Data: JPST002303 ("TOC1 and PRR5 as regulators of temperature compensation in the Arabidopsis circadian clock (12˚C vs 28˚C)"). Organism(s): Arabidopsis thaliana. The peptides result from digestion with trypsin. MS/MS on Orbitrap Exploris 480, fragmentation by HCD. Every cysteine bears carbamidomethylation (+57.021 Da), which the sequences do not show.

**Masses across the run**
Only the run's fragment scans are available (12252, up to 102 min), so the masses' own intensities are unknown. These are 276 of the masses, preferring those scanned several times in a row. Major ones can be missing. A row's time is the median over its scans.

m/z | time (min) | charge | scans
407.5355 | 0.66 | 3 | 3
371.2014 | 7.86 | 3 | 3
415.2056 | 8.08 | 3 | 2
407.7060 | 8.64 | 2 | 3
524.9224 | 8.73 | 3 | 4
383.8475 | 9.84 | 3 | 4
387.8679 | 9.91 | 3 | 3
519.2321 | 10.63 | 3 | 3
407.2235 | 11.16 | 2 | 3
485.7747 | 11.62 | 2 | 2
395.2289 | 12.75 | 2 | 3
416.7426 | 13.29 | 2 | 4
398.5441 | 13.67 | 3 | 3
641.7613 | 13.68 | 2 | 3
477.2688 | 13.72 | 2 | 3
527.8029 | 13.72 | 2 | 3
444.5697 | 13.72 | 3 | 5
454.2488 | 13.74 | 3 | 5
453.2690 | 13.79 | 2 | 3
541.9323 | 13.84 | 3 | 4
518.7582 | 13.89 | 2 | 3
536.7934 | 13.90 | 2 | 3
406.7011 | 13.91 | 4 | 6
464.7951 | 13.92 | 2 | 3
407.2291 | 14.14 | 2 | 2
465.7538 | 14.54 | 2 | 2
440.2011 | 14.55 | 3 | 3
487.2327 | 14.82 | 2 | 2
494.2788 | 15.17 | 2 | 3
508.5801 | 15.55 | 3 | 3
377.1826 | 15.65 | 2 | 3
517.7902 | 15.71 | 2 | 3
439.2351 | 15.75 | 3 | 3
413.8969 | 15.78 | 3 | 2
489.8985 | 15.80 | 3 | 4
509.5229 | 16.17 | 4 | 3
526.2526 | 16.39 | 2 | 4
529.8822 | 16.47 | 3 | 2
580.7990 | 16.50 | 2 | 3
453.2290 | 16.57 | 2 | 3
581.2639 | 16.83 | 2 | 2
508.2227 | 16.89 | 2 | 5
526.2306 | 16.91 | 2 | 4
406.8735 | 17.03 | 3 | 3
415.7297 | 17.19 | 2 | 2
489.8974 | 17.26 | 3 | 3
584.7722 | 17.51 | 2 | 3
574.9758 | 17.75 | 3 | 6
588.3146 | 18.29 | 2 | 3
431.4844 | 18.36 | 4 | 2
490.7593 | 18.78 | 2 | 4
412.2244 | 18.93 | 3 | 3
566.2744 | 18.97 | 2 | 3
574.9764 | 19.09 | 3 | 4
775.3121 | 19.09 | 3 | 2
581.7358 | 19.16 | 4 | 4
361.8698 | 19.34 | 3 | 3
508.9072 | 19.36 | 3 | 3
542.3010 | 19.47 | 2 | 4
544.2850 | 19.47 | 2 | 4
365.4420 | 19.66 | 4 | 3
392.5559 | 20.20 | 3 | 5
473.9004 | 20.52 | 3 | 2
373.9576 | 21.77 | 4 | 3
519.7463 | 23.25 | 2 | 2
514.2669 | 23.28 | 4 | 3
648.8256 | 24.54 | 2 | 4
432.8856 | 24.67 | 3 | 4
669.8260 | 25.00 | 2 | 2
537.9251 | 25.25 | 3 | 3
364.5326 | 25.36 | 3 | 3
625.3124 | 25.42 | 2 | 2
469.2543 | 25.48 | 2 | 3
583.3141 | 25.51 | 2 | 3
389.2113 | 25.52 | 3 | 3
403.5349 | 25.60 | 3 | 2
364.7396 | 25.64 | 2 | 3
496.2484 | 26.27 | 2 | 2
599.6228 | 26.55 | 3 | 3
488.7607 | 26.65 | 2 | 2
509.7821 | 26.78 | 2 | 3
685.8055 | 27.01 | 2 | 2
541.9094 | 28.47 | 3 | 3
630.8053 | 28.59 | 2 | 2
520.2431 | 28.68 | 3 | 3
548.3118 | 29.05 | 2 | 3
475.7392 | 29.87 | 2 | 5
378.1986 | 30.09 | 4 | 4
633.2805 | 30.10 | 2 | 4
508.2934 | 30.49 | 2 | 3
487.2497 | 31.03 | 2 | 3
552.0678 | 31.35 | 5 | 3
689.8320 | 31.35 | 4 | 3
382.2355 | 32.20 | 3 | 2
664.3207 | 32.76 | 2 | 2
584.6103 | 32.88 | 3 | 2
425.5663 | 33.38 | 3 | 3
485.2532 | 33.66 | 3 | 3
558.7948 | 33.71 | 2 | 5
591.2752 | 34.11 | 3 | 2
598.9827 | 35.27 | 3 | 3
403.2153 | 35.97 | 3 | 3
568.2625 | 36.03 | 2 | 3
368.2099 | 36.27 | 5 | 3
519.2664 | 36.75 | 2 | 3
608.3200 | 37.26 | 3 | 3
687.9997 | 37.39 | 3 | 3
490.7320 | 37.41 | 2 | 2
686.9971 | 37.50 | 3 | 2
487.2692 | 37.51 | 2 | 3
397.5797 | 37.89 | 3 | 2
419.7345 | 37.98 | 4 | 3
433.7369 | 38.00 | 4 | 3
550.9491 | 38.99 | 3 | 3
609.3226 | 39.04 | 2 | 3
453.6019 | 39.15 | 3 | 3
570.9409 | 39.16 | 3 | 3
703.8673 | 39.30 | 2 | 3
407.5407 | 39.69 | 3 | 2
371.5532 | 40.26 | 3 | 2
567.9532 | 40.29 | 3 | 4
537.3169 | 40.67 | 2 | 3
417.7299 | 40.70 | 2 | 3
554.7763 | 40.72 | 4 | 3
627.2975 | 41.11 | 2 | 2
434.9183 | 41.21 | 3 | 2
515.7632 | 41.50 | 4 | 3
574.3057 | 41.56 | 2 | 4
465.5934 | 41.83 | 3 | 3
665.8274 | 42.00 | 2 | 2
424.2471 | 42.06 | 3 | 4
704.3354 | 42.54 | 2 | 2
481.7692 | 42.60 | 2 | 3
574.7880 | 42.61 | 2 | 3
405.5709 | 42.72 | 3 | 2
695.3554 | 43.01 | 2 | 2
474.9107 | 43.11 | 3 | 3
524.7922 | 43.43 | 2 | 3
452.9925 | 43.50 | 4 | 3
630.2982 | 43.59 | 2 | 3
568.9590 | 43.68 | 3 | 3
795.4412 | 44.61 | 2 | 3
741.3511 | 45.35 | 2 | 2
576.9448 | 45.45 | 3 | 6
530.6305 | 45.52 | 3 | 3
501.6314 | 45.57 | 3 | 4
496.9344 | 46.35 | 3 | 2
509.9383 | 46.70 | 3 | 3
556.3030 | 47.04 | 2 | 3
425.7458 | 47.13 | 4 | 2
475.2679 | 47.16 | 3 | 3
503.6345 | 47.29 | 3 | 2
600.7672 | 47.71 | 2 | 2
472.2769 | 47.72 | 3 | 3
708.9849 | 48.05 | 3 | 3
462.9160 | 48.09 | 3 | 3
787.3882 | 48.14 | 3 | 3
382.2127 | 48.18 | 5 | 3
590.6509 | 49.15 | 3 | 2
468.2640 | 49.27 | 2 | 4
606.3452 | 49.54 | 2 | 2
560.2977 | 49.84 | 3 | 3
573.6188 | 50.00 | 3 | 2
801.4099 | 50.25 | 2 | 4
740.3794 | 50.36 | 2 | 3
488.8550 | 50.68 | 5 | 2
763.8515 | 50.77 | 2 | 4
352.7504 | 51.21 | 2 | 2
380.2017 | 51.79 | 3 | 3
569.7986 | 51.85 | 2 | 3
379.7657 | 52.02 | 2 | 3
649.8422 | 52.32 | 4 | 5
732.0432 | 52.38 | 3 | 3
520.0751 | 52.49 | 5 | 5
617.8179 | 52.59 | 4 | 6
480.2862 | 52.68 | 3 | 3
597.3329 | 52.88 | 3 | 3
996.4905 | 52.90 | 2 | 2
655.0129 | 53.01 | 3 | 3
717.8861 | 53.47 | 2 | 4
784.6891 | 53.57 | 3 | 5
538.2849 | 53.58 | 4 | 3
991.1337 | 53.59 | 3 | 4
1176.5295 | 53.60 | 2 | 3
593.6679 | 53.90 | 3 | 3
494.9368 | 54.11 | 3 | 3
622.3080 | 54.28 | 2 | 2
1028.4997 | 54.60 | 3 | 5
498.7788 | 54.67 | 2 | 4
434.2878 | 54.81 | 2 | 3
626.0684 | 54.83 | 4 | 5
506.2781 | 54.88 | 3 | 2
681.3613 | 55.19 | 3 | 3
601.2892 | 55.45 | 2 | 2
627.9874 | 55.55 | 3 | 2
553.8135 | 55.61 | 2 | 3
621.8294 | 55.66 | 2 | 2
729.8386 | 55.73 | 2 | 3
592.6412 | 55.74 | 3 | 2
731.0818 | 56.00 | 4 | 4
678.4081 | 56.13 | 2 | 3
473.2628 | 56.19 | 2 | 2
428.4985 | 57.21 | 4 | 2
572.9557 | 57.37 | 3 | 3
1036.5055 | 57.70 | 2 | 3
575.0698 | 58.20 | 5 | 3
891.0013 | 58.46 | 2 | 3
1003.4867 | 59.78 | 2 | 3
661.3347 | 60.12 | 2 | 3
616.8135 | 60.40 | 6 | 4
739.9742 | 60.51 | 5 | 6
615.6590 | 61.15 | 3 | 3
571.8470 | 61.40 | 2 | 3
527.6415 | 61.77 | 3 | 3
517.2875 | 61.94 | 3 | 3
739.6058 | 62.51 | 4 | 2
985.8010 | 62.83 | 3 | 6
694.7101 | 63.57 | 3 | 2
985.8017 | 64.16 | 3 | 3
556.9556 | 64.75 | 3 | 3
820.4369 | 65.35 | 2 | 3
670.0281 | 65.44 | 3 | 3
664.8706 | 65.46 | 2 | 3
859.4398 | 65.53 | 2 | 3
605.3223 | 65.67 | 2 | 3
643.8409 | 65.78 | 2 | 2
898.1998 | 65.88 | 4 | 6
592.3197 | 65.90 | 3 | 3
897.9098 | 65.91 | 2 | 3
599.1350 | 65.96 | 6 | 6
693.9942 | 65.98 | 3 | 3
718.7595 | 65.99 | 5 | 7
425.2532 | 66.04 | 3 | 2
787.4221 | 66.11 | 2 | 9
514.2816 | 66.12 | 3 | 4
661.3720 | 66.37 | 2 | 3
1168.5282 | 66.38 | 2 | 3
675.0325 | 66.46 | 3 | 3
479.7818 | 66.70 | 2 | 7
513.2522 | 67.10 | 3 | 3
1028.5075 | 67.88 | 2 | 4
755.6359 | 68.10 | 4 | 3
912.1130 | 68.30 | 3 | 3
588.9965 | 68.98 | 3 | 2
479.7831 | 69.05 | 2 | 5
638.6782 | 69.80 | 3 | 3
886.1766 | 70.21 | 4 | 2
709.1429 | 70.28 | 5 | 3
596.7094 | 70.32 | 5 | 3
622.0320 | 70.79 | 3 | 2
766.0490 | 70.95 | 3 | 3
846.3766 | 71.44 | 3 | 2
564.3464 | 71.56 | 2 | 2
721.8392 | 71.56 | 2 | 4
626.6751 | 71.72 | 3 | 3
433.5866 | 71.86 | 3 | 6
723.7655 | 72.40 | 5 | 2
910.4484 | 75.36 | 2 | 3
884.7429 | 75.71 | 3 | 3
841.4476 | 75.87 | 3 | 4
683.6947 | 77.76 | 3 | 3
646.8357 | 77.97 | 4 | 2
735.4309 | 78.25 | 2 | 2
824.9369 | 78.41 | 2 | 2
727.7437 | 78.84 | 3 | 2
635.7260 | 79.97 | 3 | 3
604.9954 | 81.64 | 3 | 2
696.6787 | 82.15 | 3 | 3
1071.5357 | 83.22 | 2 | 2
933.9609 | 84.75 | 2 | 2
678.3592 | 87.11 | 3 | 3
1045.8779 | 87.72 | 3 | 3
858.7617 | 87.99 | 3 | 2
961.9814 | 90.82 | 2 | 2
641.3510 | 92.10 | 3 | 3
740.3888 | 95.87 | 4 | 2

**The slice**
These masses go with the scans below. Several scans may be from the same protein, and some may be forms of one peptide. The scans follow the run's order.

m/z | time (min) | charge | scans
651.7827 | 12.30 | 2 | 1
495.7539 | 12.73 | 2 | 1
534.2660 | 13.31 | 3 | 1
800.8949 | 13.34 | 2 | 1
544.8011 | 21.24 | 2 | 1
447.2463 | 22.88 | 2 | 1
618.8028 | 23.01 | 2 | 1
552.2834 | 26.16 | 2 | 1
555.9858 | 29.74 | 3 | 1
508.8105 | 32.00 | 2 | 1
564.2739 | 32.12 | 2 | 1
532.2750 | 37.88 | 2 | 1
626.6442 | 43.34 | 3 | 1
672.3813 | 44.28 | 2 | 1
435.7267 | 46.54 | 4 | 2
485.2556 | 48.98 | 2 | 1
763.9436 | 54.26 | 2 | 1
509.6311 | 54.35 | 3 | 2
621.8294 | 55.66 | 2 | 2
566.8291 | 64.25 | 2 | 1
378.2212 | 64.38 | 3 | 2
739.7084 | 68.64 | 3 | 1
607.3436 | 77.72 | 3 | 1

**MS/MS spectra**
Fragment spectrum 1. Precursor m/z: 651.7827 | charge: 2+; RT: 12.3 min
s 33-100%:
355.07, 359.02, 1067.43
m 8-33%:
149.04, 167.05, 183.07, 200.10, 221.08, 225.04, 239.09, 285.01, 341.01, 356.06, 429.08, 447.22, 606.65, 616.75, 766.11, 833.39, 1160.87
Peak assignments:
b2: 183.07
y4: 447.22
Candidate peptides:
1. [-17.0265]-QANFEEGPDQGK | 0.60
From: Arabidopsis retrotransposon Orf1 C-terminal domain-containing protein (AXX17_At5g31530, A0A178UBH6), if the peptide is right

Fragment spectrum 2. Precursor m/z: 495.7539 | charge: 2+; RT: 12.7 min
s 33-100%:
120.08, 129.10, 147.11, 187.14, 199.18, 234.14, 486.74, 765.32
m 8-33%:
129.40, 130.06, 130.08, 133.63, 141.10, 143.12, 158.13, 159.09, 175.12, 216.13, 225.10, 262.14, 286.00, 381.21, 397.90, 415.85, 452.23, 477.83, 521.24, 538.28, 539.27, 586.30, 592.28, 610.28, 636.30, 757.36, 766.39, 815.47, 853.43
Peak assignments:
imm F: 120.08
y1-H2O: 129.10
y1-NH3: 130.08
y1: 147.11
y2-H2O: 216.13
b2: 225.10
y2: 234.14
y3: 381.21
precursor-H2O^2+: 486.74
b5-H2O: 521.24
y5: 539.27
b6-H2O: 592.28
b6: 610.28
b7: 757.36
y7: 766.39
y8: 853.43
Candidate peptides:
1. HSNLSAFSK | 0.99
From: Two-component response regulator-like APRR3 (APRR3, Q9LVG4)

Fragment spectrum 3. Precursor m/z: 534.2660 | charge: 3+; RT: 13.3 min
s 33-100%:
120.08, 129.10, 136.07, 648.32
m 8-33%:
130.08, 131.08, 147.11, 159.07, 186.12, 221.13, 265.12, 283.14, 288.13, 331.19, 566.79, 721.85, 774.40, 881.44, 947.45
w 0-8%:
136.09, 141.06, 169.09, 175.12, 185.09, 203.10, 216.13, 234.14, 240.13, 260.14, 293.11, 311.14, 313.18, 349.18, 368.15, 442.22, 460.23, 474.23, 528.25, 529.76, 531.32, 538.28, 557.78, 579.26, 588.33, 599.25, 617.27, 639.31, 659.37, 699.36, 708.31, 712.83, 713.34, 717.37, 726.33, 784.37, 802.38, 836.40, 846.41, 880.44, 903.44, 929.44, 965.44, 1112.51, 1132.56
Peak assignments:
imm F: 120.08
y1-H2O: 129.10
y1-NH3: 130.08
a2: 131.08
imm Y: 136.07
b2-H2O: 141.06
y1: 147.11
b2: 159.07
internal PS: 185.09
internal GK: 186.12
y2-H2O: 216.13
y2: 234.14
internal FY-CO: 283.14
b3-H2O: 288.13
internal FY: 311.14
y3-H2O: 313.18
y3: 331.19
internal YGK: 349.18
internal FYG: 368.15
y4-H2O: 442.22
y4: 460.23
y8^2+: 474.23
precursor-H2O^3+: 528.25
y9-NH3^2+: 529.76
y9^2+: 538.28
y10-H2O^2+: 557.78
y10^2+: 566.79
y5: 588.33
y11-H2O^2+: 639.31
y11^2+: 648.32
y6-H2O: 699.36
y12-H2O^2+: 712.83
y12-NH3^2+: 713.34
y6: 717.37
y12^2+: 721.85
y7: 846.41
y8-H2O: 929.44
y8: 947.45
y10: 1132.56
Candidate peptides:
1. GTFYGKTEEKEPSK | 0.99
From: Ribulose bisphosphate carboxylase/oxygenase activase, chloroplastic (At2g39730, A0A178VW63)

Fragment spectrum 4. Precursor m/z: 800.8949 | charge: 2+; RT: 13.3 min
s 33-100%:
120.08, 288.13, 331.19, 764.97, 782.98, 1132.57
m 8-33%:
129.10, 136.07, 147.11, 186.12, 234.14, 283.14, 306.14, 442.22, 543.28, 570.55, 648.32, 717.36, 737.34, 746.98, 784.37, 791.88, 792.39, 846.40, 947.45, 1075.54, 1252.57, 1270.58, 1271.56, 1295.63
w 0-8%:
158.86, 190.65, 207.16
Same neutral mass as scan 3, in a different charge state and at about the same time. Recurring here: scan 3's y1, y2, y3, y6, y7, y8, y10 and y11^2+.
Peak assignments:
imm F: 120.08
y1-H2O: 129.10
imm Y: 136.07
y1: 147.11
internal GK: 186.12
y2: 234.14
b3-H2O: 288.13
b3: 306.14
y3: 331.19
y4-H2O: 442.22
y11^2+: 648.32
y6: 717.36
precursor-H2O^2+: 791.88
y7: 846.40
y8: 947.45
y9: 1075.54
y10: 1132.57
b11-H2O: 1252.57
b11: 1270.58
y11: 1295.63
Candidate peptides:
1. GTFYGKTEEKEPSK | 0.99
From: Ribulose bisphosphate carboxylase/oxygenase activase, chloroplastic (At2g39730, A0A178VW63)

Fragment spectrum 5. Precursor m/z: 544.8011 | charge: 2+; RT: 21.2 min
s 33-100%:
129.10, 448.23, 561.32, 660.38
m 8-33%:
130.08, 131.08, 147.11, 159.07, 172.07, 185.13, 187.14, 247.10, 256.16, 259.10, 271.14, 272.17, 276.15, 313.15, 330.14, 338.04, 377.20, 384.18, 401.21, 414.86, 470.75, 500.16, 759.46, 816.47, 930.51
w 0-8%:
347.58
Peak assignments:
y1-H2O: 129.10
y1-NH3: 130.08
a2: 131.08
y1: 147.11
b2: 159.07
internal NG: 172.07
internal IA: 185.13
internal SNG: 259.10
internal NGV: 271.14
y2: 276.15
b4: 330.14
y3: 377.20
y4: 448.23
y5: 561.32
y6: 660.38
y7: 759.46
y8: 816.47
y9: 930.51
Candidate peptides:
1. ASNGVVIATEK | 0.99
From: Proteasome subunit alpha type-2-A (PAB1, O23708) (or a close relative)

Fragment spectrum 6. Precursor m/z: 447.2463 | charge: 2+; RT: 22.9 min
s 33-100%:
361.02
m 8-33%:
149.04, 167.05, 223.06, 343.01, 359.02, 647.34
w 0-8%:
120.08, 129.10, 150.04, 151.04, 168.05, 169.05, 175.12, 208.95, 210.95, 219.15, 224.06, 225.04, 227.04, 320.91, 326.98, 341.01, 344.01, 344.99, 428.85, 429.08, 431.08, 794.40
Peak assignments:
imm F: 120.08
y1: 175.12
a2: 219.15
y7: 647.34
y8: 794.40
Candidate peptides:
1. VFGAASSVR | 0.90
From: hypothetical protein (AT9943_LOCUS15131, A0A7G2EZC3)

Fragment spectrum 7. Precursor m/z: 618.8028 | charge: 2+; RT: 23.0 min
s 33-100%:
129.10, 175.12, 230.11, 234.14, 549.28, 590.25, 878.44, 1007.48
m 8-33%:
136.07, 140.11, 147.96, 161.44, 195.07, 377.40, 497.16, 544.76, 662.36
Peak assignments:
y1-H2O: 129.10
b2: 230.11
y2: 234.14
y5: 549.28
y6: 662.36
y8: 878.44
y9: 1007.48
Candidate peptides:
1. TQESELSEVSK | 0.99
From: hypothetical protein (AT9943_LOCUS15131, A0A7G2EZC3)

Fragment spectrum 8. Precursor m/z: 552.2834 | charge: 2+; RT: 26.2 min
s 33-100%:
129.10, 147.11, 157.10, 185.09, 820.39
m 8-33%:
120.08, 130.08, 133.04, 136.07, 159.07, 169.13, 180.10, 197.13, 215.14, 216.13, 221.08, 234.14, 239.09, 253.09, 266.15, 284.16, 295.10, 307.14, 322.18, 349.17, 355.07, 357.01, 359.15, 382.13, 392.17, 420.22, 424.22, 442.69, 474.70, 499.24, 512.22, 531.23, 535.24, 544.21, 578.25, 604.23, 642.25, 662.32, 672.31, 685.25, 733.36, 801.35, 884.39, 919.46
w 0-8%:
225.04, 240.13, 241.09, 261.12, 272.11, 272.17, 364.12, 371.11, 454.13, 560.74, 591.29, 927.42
Peak assignments:
y1-H2O: 129.10
y1-NH3: 130.08
y1: 147.11
a2: 157.10
b2: 185.09
y2-H2O: 216.13
y2: 234.14
b3-H2O: 266.15
b3: 284.16
y3: 349.17
internal SAAE: 359.15
y5: 591.29
y6: 662.32
y7: 733.36
y8: 820.39
y9: 919.46
Candidate peptides:
1. SPVSAAEIDSK | 0.99
From: hypothetical protein (AT9943_LOCUS15131, A0A7G2EZC3)

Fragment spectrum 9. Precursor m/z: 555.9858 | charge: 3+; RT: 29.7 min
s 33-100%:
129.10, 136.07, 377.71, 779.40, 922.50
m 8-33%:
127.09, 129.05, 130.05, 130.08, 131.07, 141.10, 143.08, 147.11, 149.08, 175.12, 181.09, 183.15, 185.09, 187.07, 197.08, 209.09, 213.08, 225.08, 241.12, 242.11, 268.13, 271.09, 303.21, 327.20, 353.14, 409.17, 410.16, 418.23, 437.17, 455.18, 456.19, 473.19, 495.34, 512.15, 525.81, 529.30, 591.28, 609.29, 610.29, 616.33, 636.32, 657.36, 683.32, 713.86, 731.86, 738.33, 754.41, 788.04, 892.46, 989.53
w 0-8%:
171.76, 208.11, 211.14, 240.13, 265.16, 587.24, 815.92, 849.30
Peak assignments:
b3-H2O^2+: 127.09
b2: 143.08
y1: 175.12
y7^2+: 377.71
b4: 418.23
y10^2+: 525.81
b6: 616.33
y6: 657.36
y7: 754.41
y9: 922.50
Candidate peptides:
1. AAKFPTKPAPPSQAVR | 0.90
From: RGG repeats nuclear RNA binding protein C (RGGC, Q9LVT8)

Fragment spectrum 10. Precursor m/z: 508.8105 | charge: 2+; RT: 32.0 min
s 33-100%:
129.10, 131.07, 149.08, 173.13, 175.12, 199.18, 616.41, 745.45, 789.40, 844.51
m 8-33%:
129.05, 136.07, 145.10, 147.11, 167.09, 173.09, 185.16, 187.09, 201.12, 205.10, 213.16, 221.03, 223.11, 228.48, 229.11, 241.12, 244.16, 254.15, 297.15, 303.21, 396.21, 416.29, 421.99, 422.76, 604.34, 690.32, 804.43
Peak assignments:
a2: 145.10
b2: 173.09
internal TV-CO: 173.13
y1: 175.12
internal TV: 201.12
internal VE: 229.11
a3: 244.16
b3-H2O: 254.15
y2: 303.21
y3: 416.29
y7^2+: 422.76
y5: 616.41
y6: 745.45
y7: 844.51
Candidate peptides:
1. ATVESILKR | 0.99
From: Trigger factor-like protein TIG, Chloroplastic (TIG, Q8S9L5)

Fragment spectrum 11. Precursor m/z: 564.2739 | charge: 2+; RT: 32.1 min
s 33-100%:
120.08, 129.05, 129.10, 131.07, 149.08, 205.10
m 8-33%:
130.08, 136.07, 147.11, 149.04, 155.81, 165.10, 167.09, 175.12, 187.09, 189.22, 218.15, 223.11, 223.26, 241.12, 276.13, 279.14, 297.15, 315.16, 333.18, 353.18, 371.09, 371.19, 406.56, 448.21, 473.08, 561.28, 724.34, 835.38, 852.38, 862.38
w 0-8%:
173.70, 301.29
Peak assignments:
imm F: 120.08
y1-H2O: 129.10
y1-NH3: 130.08
imm Y: 136.07
y1: 147.11
y2: 218.15
b2: 276.13
y3-H2O: 315.16
y3: 333.18
y4: 448.21
y5: 561.28
y6: 724.34
y7-NH3: 835.38
Candidate peptides:
1. FQQYLDDAK | 0.99
From: von Willebrand factor, type A (C24_LOCUS21976, A0A5S9Y4D8)

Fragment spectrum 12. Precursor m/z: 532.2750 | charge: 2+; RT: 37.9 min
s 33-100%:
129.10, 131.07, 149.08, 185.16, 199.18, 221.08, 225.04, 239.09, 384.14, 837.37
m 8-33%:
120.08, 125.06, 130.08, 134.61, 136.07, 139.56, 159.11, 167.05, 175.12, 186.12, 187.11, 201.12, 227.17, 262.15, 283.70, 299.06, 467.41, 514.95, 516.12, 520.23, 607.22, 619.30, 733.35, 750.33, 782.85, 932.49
Peak assignments:
y1: 175.12
a2: 199.18
b2: 227.17
y4: 520.23
y5: 619.30
y6: 750.33
y7: 837.37
Candidate peptides:
1. LLSMVESER | 0.80
From: SH3 domain-containing protein 2 (SH3P2, Q8VWF1), if the peptide is right

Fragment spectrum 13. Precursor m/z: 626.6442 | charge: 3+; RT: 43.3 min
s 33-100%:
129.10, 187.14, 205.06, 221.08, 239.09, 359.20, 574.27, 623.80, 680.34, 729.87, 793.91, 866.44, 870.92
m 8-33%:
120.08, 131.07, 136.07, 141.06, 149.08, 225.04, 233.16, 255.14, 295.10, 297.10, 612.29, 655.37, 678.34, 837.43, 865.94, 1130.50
Peak assignments:
imm F: 120.08
b2-CH4SO: 141.06
b2: 205.06
y2-NH3: 255.14
y3: 359.20
y10^2+: 574.27
y11^2+: 623.80
y12^2+: 680.34
y13^2+: 729.87
y14^2+: 793.91
y15^2+: 837.43
y16^2+: 865.94
y16^2+ iso1: 866.44
y10-NH3: 1130.50
Candidate peptides:
1. M[+15.9949]GSQVLVPFRGSEDSPR | 0.90
From: NADH dehydrogenase [ubiquinone] 1 alpha subcomplex subunit 9, mitochondrial (At2g20360, Q9SK66)

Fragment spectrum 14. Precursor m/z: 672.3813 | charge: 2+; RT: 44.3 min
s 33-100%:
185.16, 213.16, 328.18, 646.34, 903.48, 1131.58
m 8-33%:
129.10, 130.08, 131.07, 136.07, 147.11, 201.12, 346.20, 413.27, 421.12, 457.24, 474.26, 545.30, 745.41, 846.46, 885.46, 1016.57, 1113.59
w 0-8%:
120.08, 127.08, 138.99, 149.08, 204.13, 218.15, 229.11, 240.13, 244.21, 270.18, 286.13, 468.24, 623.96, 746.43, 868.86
Peak assignments:
y1-H2O: 129.10
y1-NH3: 130.08
y1: 147.11
a2: 185.16
y2-NH3: 201.12
b2: 213.16
y2: 218.15
internal DI: 229.11
internal DIG: 286.13
b3: 328.18
y3: 346.20
y4-NH3: 457.24
y4: 474.26
y5: 545.30
y6: 646.34
y7: 745.41
y8: 846.46
y9-H2O: 885.46
y9: 903.48
y10: 1016.57
y11-H2O: 1113.59
y11: 1131.58
Candidate peptides:
1. LVDIGTVTAQQAK | 0.99
From: NADH dehydrogenase [ubiquinone] iron-sulfur protein 2 (NAD7, P93306)

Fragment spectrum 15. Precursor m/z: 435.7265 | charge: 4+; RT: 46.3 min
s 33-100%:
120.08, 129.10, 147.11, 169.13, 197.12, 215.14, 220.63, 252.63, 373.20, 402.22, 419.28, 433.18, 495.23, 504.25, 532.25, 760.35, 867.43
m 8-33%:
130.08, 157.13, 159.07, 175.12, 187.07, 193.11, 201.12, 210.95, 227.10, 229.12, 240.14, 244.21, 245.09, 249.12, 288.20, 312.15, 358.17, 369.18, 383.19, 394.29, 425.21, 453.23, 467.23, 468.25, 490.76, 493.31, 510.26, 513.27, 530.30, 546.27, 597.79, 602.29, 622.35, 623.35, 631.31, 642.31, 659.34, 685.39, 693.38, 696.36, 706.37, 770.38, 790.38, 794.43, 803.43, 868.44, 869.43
Peak assignments:
y1-H2O: 129.10
y1-NH3: 130.08
y1: 147.11
internal LPM[+15.9949]: 358.17
b3-CH4SO: 369.18
y3: 373.20
y7-H2O^2+: 425.21
b3: 433.18
b4-CH4SO: 468.25
y8^2+: 490.76
internal PM[+15.9949]LH: 495.23
a4: 504.25
y4: 510.26
b4: 532.25
y9-H2O^2+: 546.27
y5: 623.35
b5: 631.31
b6-CH4SO: 696.36
y6-CH4SO: 706.37
b6: 760.35
y6: 770.38
y7-CH4SO: 803.43
y7: 867.43
Candidate peptides:
1. M[+15.9949]REVVELPM[+15.9949]LHPEK | 0.99
From: 26S proteasome regulatory subunit 7 homolog A (RPT1A, Q9SSB5)

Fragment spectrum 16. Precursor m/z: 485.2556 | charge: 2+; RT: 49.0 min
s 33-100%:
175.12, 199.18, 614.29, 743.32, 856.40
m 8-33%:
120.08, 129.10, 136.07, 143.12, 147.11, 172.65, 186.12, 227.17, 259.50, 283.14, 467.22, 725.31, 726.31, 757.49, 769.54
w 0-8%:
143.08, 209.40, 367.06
Peak assignments:
imm F: 120.08
imm Y: 136.07
y1: 175.12
a2: 199.18
b2: 227.17
y3: 467.22
y4: 614.29
y5-H2O: 725.31
y5: 743.32
y6: 856.40
Candidate peptides:
1. LLEFYER | 0.75
From: NADH dehydrogenase [ubiquinone] iron-sulfur protein 2 (NAD7, P93306), if the peptide is right

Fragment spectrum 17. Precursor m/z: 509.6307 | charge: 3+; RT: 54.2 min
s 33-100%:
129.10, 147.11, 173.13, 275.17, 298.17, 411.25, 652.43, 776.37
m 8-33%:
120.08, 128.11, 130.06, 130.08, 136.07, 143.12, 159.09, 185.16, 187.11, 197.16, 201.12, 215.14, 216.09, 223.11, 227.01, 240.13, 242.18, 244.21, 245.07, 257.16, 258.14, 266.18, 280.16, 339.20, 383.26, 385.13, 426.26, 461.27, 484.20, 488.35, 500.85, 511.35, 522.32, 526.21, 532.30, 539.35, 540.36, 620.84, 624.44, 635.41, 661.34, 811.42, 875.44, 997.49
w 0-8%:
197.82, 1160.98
Peak assignments:
y1-H2O: 129.10
y1-NH3: 130.08
y1: 147.11
b2: 242.18
y2-H2O: 257.16
y2-NH3: 258.14
y2: 275.17
internal LPS-H2O: 280.16
internal LPS: 298.17
internal LPSI: 411.25
b4: 426.26
y4: 461.27
b5-NH3: 522.32
y5: 532.30
b5: 539.35
a6: 624.44
b6-NH3: 635.41
b6: 652.43
y6: 661.34
y7: 776.37
y8: 875.44
Candidate peptides:
1. KLPSILVDEASVQK | 0.99
From: Proteasome subunit alpha type-2-A (PAB1, O23708) (or a close relative)

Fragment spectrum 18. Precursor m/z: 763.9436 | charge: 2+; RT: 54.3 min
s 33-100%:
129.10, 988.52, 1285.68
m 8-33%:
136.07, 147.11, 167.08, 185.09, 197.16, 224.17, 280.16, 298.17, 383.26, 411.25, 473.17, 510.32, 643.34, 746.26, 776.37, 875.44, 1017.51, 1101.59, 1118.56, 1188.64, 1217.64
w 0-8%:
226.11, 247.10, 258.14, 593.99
Same neutral mass as scan 17, at another charge and at about the same time. The peaks in common include scan 17's y1, y7 and y8.
Peak assignments:
y1-H2O: 129.10
y1: 147.11
b2-H2O: 224.17
y2-NH3: 258.14
internal LPS-H2O: 280.16
internal LPS: 298.17
internal LPSI: 411.25
internal PSILV: 510.32
y12^2+: 643.34
y7: 776.37
y8: 875.44
y9: 988.52
y10: 1101.59
y11: 1188.64
y12: 1285.68
Candidate peptides:
1. KLPSILVDEASVQK | 0.90
From: Proteasome subunit alpha type-2-A (PAB1, O23708) (or a close relative)

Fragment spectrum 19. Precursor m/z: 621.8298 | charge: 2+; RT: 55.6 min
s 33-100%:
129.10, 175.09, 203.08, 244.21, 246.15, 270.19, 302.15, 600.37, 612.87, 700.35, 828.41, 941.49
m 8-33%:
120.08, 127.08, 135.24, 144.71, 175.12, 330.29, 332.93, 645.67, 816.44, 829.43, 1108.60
Peak assignments:
a2: 175.09
y1: 175.12
b2: 203.08
y2: 246.15
b3: 302.15
y6: 700.35
y8: 828.41
y9: 941.49
Candidate peptides:
1. AMVLGAPLEDAR | 0.99
From: SH3 domain-containing protein 2 (SH3P2, Q8VWF1)

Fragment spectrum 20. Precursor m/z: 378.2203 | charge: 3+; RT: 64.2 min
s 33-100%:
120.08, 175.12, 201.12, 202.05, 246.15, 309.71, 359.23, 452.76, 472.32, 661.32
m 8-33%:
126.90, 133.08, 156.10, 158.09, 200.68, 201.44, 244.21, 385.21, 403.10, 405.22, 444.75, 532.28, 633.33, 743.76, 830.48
Peak assignments:
imm F: 120.08
y1-NH3: 158.09
y1: 175.12
a2: 201.12
y2: 246.15
y3: 359.23
b3: 385.21
y7^2+: 452.76
y4: 472.32
b4: 532.28
b5: 661.32
Candidate peptides:
1. DIRFELLAR | 0.99
From: 26S proteasome regulatory subunit 7 homolog A (RPT1A, Q9SSB5)

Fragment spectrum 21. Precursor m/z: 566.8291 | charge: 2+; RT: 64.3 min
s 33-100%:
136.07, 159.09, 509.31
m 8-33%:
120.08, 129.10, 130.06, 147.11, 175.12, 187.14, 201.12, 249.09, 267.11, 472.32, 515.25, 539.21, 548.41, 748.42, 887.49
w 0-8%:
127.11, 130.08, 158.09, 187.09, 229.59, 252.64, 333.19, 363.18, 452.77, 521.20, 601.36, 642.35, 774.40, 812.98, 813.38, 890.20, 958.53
Same neutral mass as scan 20, in a different charge state and at about the same time. The peaks in common include scan 20's y1, y4 and y7^2+.
Peak assignments:
imm F: 120.08
y1-NH3: 158.09
y1: 175.12
a2: 201.12
y7^2+: 452.77
y4: 472.32
y8^2+: 509.31
b4-NH3: 515.25
y5: 601.36
y6: 748.42
b6: 774.40
b7: 887.49
b8: 958.53
Candidate peptides:
1. DIRFELLAR | 0.99
From: 26S proteasome regulatory subunit 7 homolog A (RPT1A, Q9SSB5)

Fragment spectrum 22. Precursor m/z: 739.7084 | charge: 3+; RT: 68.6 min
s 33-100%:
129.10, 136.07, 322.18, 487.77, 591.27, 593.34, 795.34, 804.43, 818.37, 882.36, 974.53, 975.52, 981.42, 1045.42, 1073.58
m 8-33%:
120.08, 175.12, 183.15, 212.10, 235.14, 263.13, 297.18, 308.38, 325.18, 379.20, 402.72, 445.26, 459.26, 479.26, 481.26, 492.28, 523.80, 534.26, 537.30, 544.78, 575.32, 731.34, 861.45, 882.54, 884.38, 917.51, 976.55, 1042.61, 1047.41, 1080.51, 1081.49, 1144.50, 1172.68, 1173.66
Peak assignments:
imm F: 120.08
imm Y: 136.07
y1: 175.12
internal PN: 212.10
y2: 322.18
internal PNI: 325.18
b3: 379.20
b7^2+: 402.72
b8^2+: 459.26
b9-NH3^2+: 479.26
b9^2+: 487.77
b4: 492.28
y4: 534.26
b10^2+: 537.30
b5-H2O: 575.32
y5: 591.27
b5: 593.34
y7-CH4SO: 731.34
y7: 795.34
b7: 804.43
y8-CH4SO: 818.37
y8: 882.36
b8: 917.51
b9: 974.53
y9: 1045.42
b10: 1073.58
y10: 1144.50
b11: 1172.68
Candidate peptides:
1. IQHLTPNIGVVYSGM[+15.9949]GPDFR | 0.99
From: Proteasome subunit alpha type-2-A (PAB1, O23708)

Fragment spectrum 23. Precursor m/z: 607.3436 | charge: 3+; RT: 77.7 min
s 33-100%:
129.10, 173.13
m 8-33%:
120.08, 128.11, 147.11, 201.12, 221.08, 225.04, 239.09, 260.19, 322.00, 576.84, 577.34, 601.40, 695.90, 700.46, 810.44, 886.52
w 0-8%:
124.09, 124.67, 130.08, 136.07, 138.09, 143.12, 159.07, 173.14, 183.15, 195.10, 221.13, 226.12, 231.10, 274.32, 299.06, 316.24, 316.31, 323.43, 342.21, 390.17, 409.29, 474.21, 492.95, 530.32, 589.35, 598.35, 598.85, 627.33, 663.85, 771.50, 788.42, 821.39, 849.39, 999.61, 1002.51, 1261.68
Peak assignments:
imm F: 120.08
y1-H2O: 129.10
y1-NH3: 130.08
y1: 147.11
a2: 173.13
b2: 201.12
internal TE: 231.10
y2: 260.19
internal VNK: 342.21
internal TEKD: 474.21
y5: 601.40
y6: 700.46
y7: 771.50
y14^2+: 810.44
b7: 821.39
y8: 886.52
y9: 999.61
y11: 1261.68
Candidate peptides:
1. TVTEKDFLDAVNKVIK | 0.99
From: 26S proteasome regulatory subunit 7 homolog A (RPT1A, Q9SSB5)

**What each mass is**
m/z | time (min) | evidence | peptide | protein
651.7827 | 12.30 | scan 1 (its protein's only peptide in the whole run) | [-17.0265]-QANFEEGPDQGK (uncertain) | Arabidopsis retrotransposon Orf1 C-terminal domain-containing protein (A0A178UBH6), if the peptide is right (rests on one peptide)
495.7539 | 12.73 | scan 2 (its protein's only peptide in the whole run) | HSNLSAFSK | APRR3 (rests on one peptide)
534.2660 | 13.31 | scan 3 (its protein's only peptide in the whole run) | GTFYGKTEEKEPSK | Ribulose bisphosphate carboxylase/oxygenase activase, chloroplastic (A0A178VW63) (rests on one peptide)
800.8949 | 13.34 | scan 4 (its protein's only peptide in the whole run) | GTFYGKTEEKEPSK | Ribulose bisphosphate carboxylase/oxygenase activase, chloroplastic (A0A178VW63) (rests on one peptide)
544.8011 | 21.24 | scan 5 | ASNGVVIATEK | PAB1 (or a close relative)
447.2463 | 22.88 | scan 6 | VFGAASSVR | hypothetical protein (A0A7G2EZC3)
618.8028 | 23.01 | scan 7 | TQESELSEVSK | hypothetical protein (A0A7G2EZC3)
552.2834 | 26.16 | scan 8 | SPVSAAEIDSK | hypothetical protein (A0A7G2EZC3)
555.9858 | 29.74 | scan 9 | AAKFPTKPAPPSQAVR | RGGC
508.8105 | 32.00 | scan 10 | ATVESILKR | TIG
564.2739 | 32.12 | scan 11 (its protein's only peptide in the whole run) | FQQYLDDAK | von Willebrand factor, type A (A0A5S9Y4D8) (rests on one peptide)
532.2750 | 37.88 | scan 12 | LLSMVESER (uncertain) | SH3P2, if the peptide is right
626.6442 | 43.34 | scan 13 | M[+15.9949]GSQVLVPFRGSEDSPR | At2g20360
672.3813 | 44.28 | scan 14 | LVDIGTVTAQQAK | NAD7
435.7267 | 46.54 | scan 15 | M[+15.9949]REVVELPM[+15.9949]LHPEK | RPT1A
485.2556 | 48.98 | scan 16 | LLEFYER (uncertain) | NAD7, if the peptide is right
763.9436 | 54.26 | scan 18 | KLPSILVDEASVQK | PAB1 (or a close relative)
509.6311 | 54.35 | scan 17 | KLPSILVDEASVQK | PAB1 (or a close relative)
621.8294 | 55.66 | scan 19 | AMVLGAPLEDAR | SH3P2
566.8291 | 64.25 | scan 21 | DIRFELLAR | RPT1A
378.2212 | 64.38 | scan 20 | DIRFELLAR | RPT1A
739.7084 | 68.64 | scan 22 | IQHLTPNIGVVYSGM[+15.9949]GPDFR | PAB1
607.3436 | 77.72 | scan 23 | TVTEKDFLDAVNKVIK | RPT1A

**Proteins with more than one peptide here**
- Scans 5, 17, 18 and 22: 3 peptides of Proteasome subunit alpha type-2-A (PAB1, O23708). These scans cover residues 40-84 of its 235 residues. 2 of the peptides could also come from a close relative.
- Scans 6, 7 and 8: 3 peptides of hypothetical protein (AT9943_LOCUS15131, A0A7G2EZC3). These scans cover residues 43-53, 222-230 and 509-519 of its 1100 residues.
- Scans 15, 20, 21 and 23: 3 peptides of 26S proteasome regulatory subunit 7 homolog A (RPT1A, Q9SSB5). These scans cover residues 180-193, 360-368 and 396-411 of its 426 residues.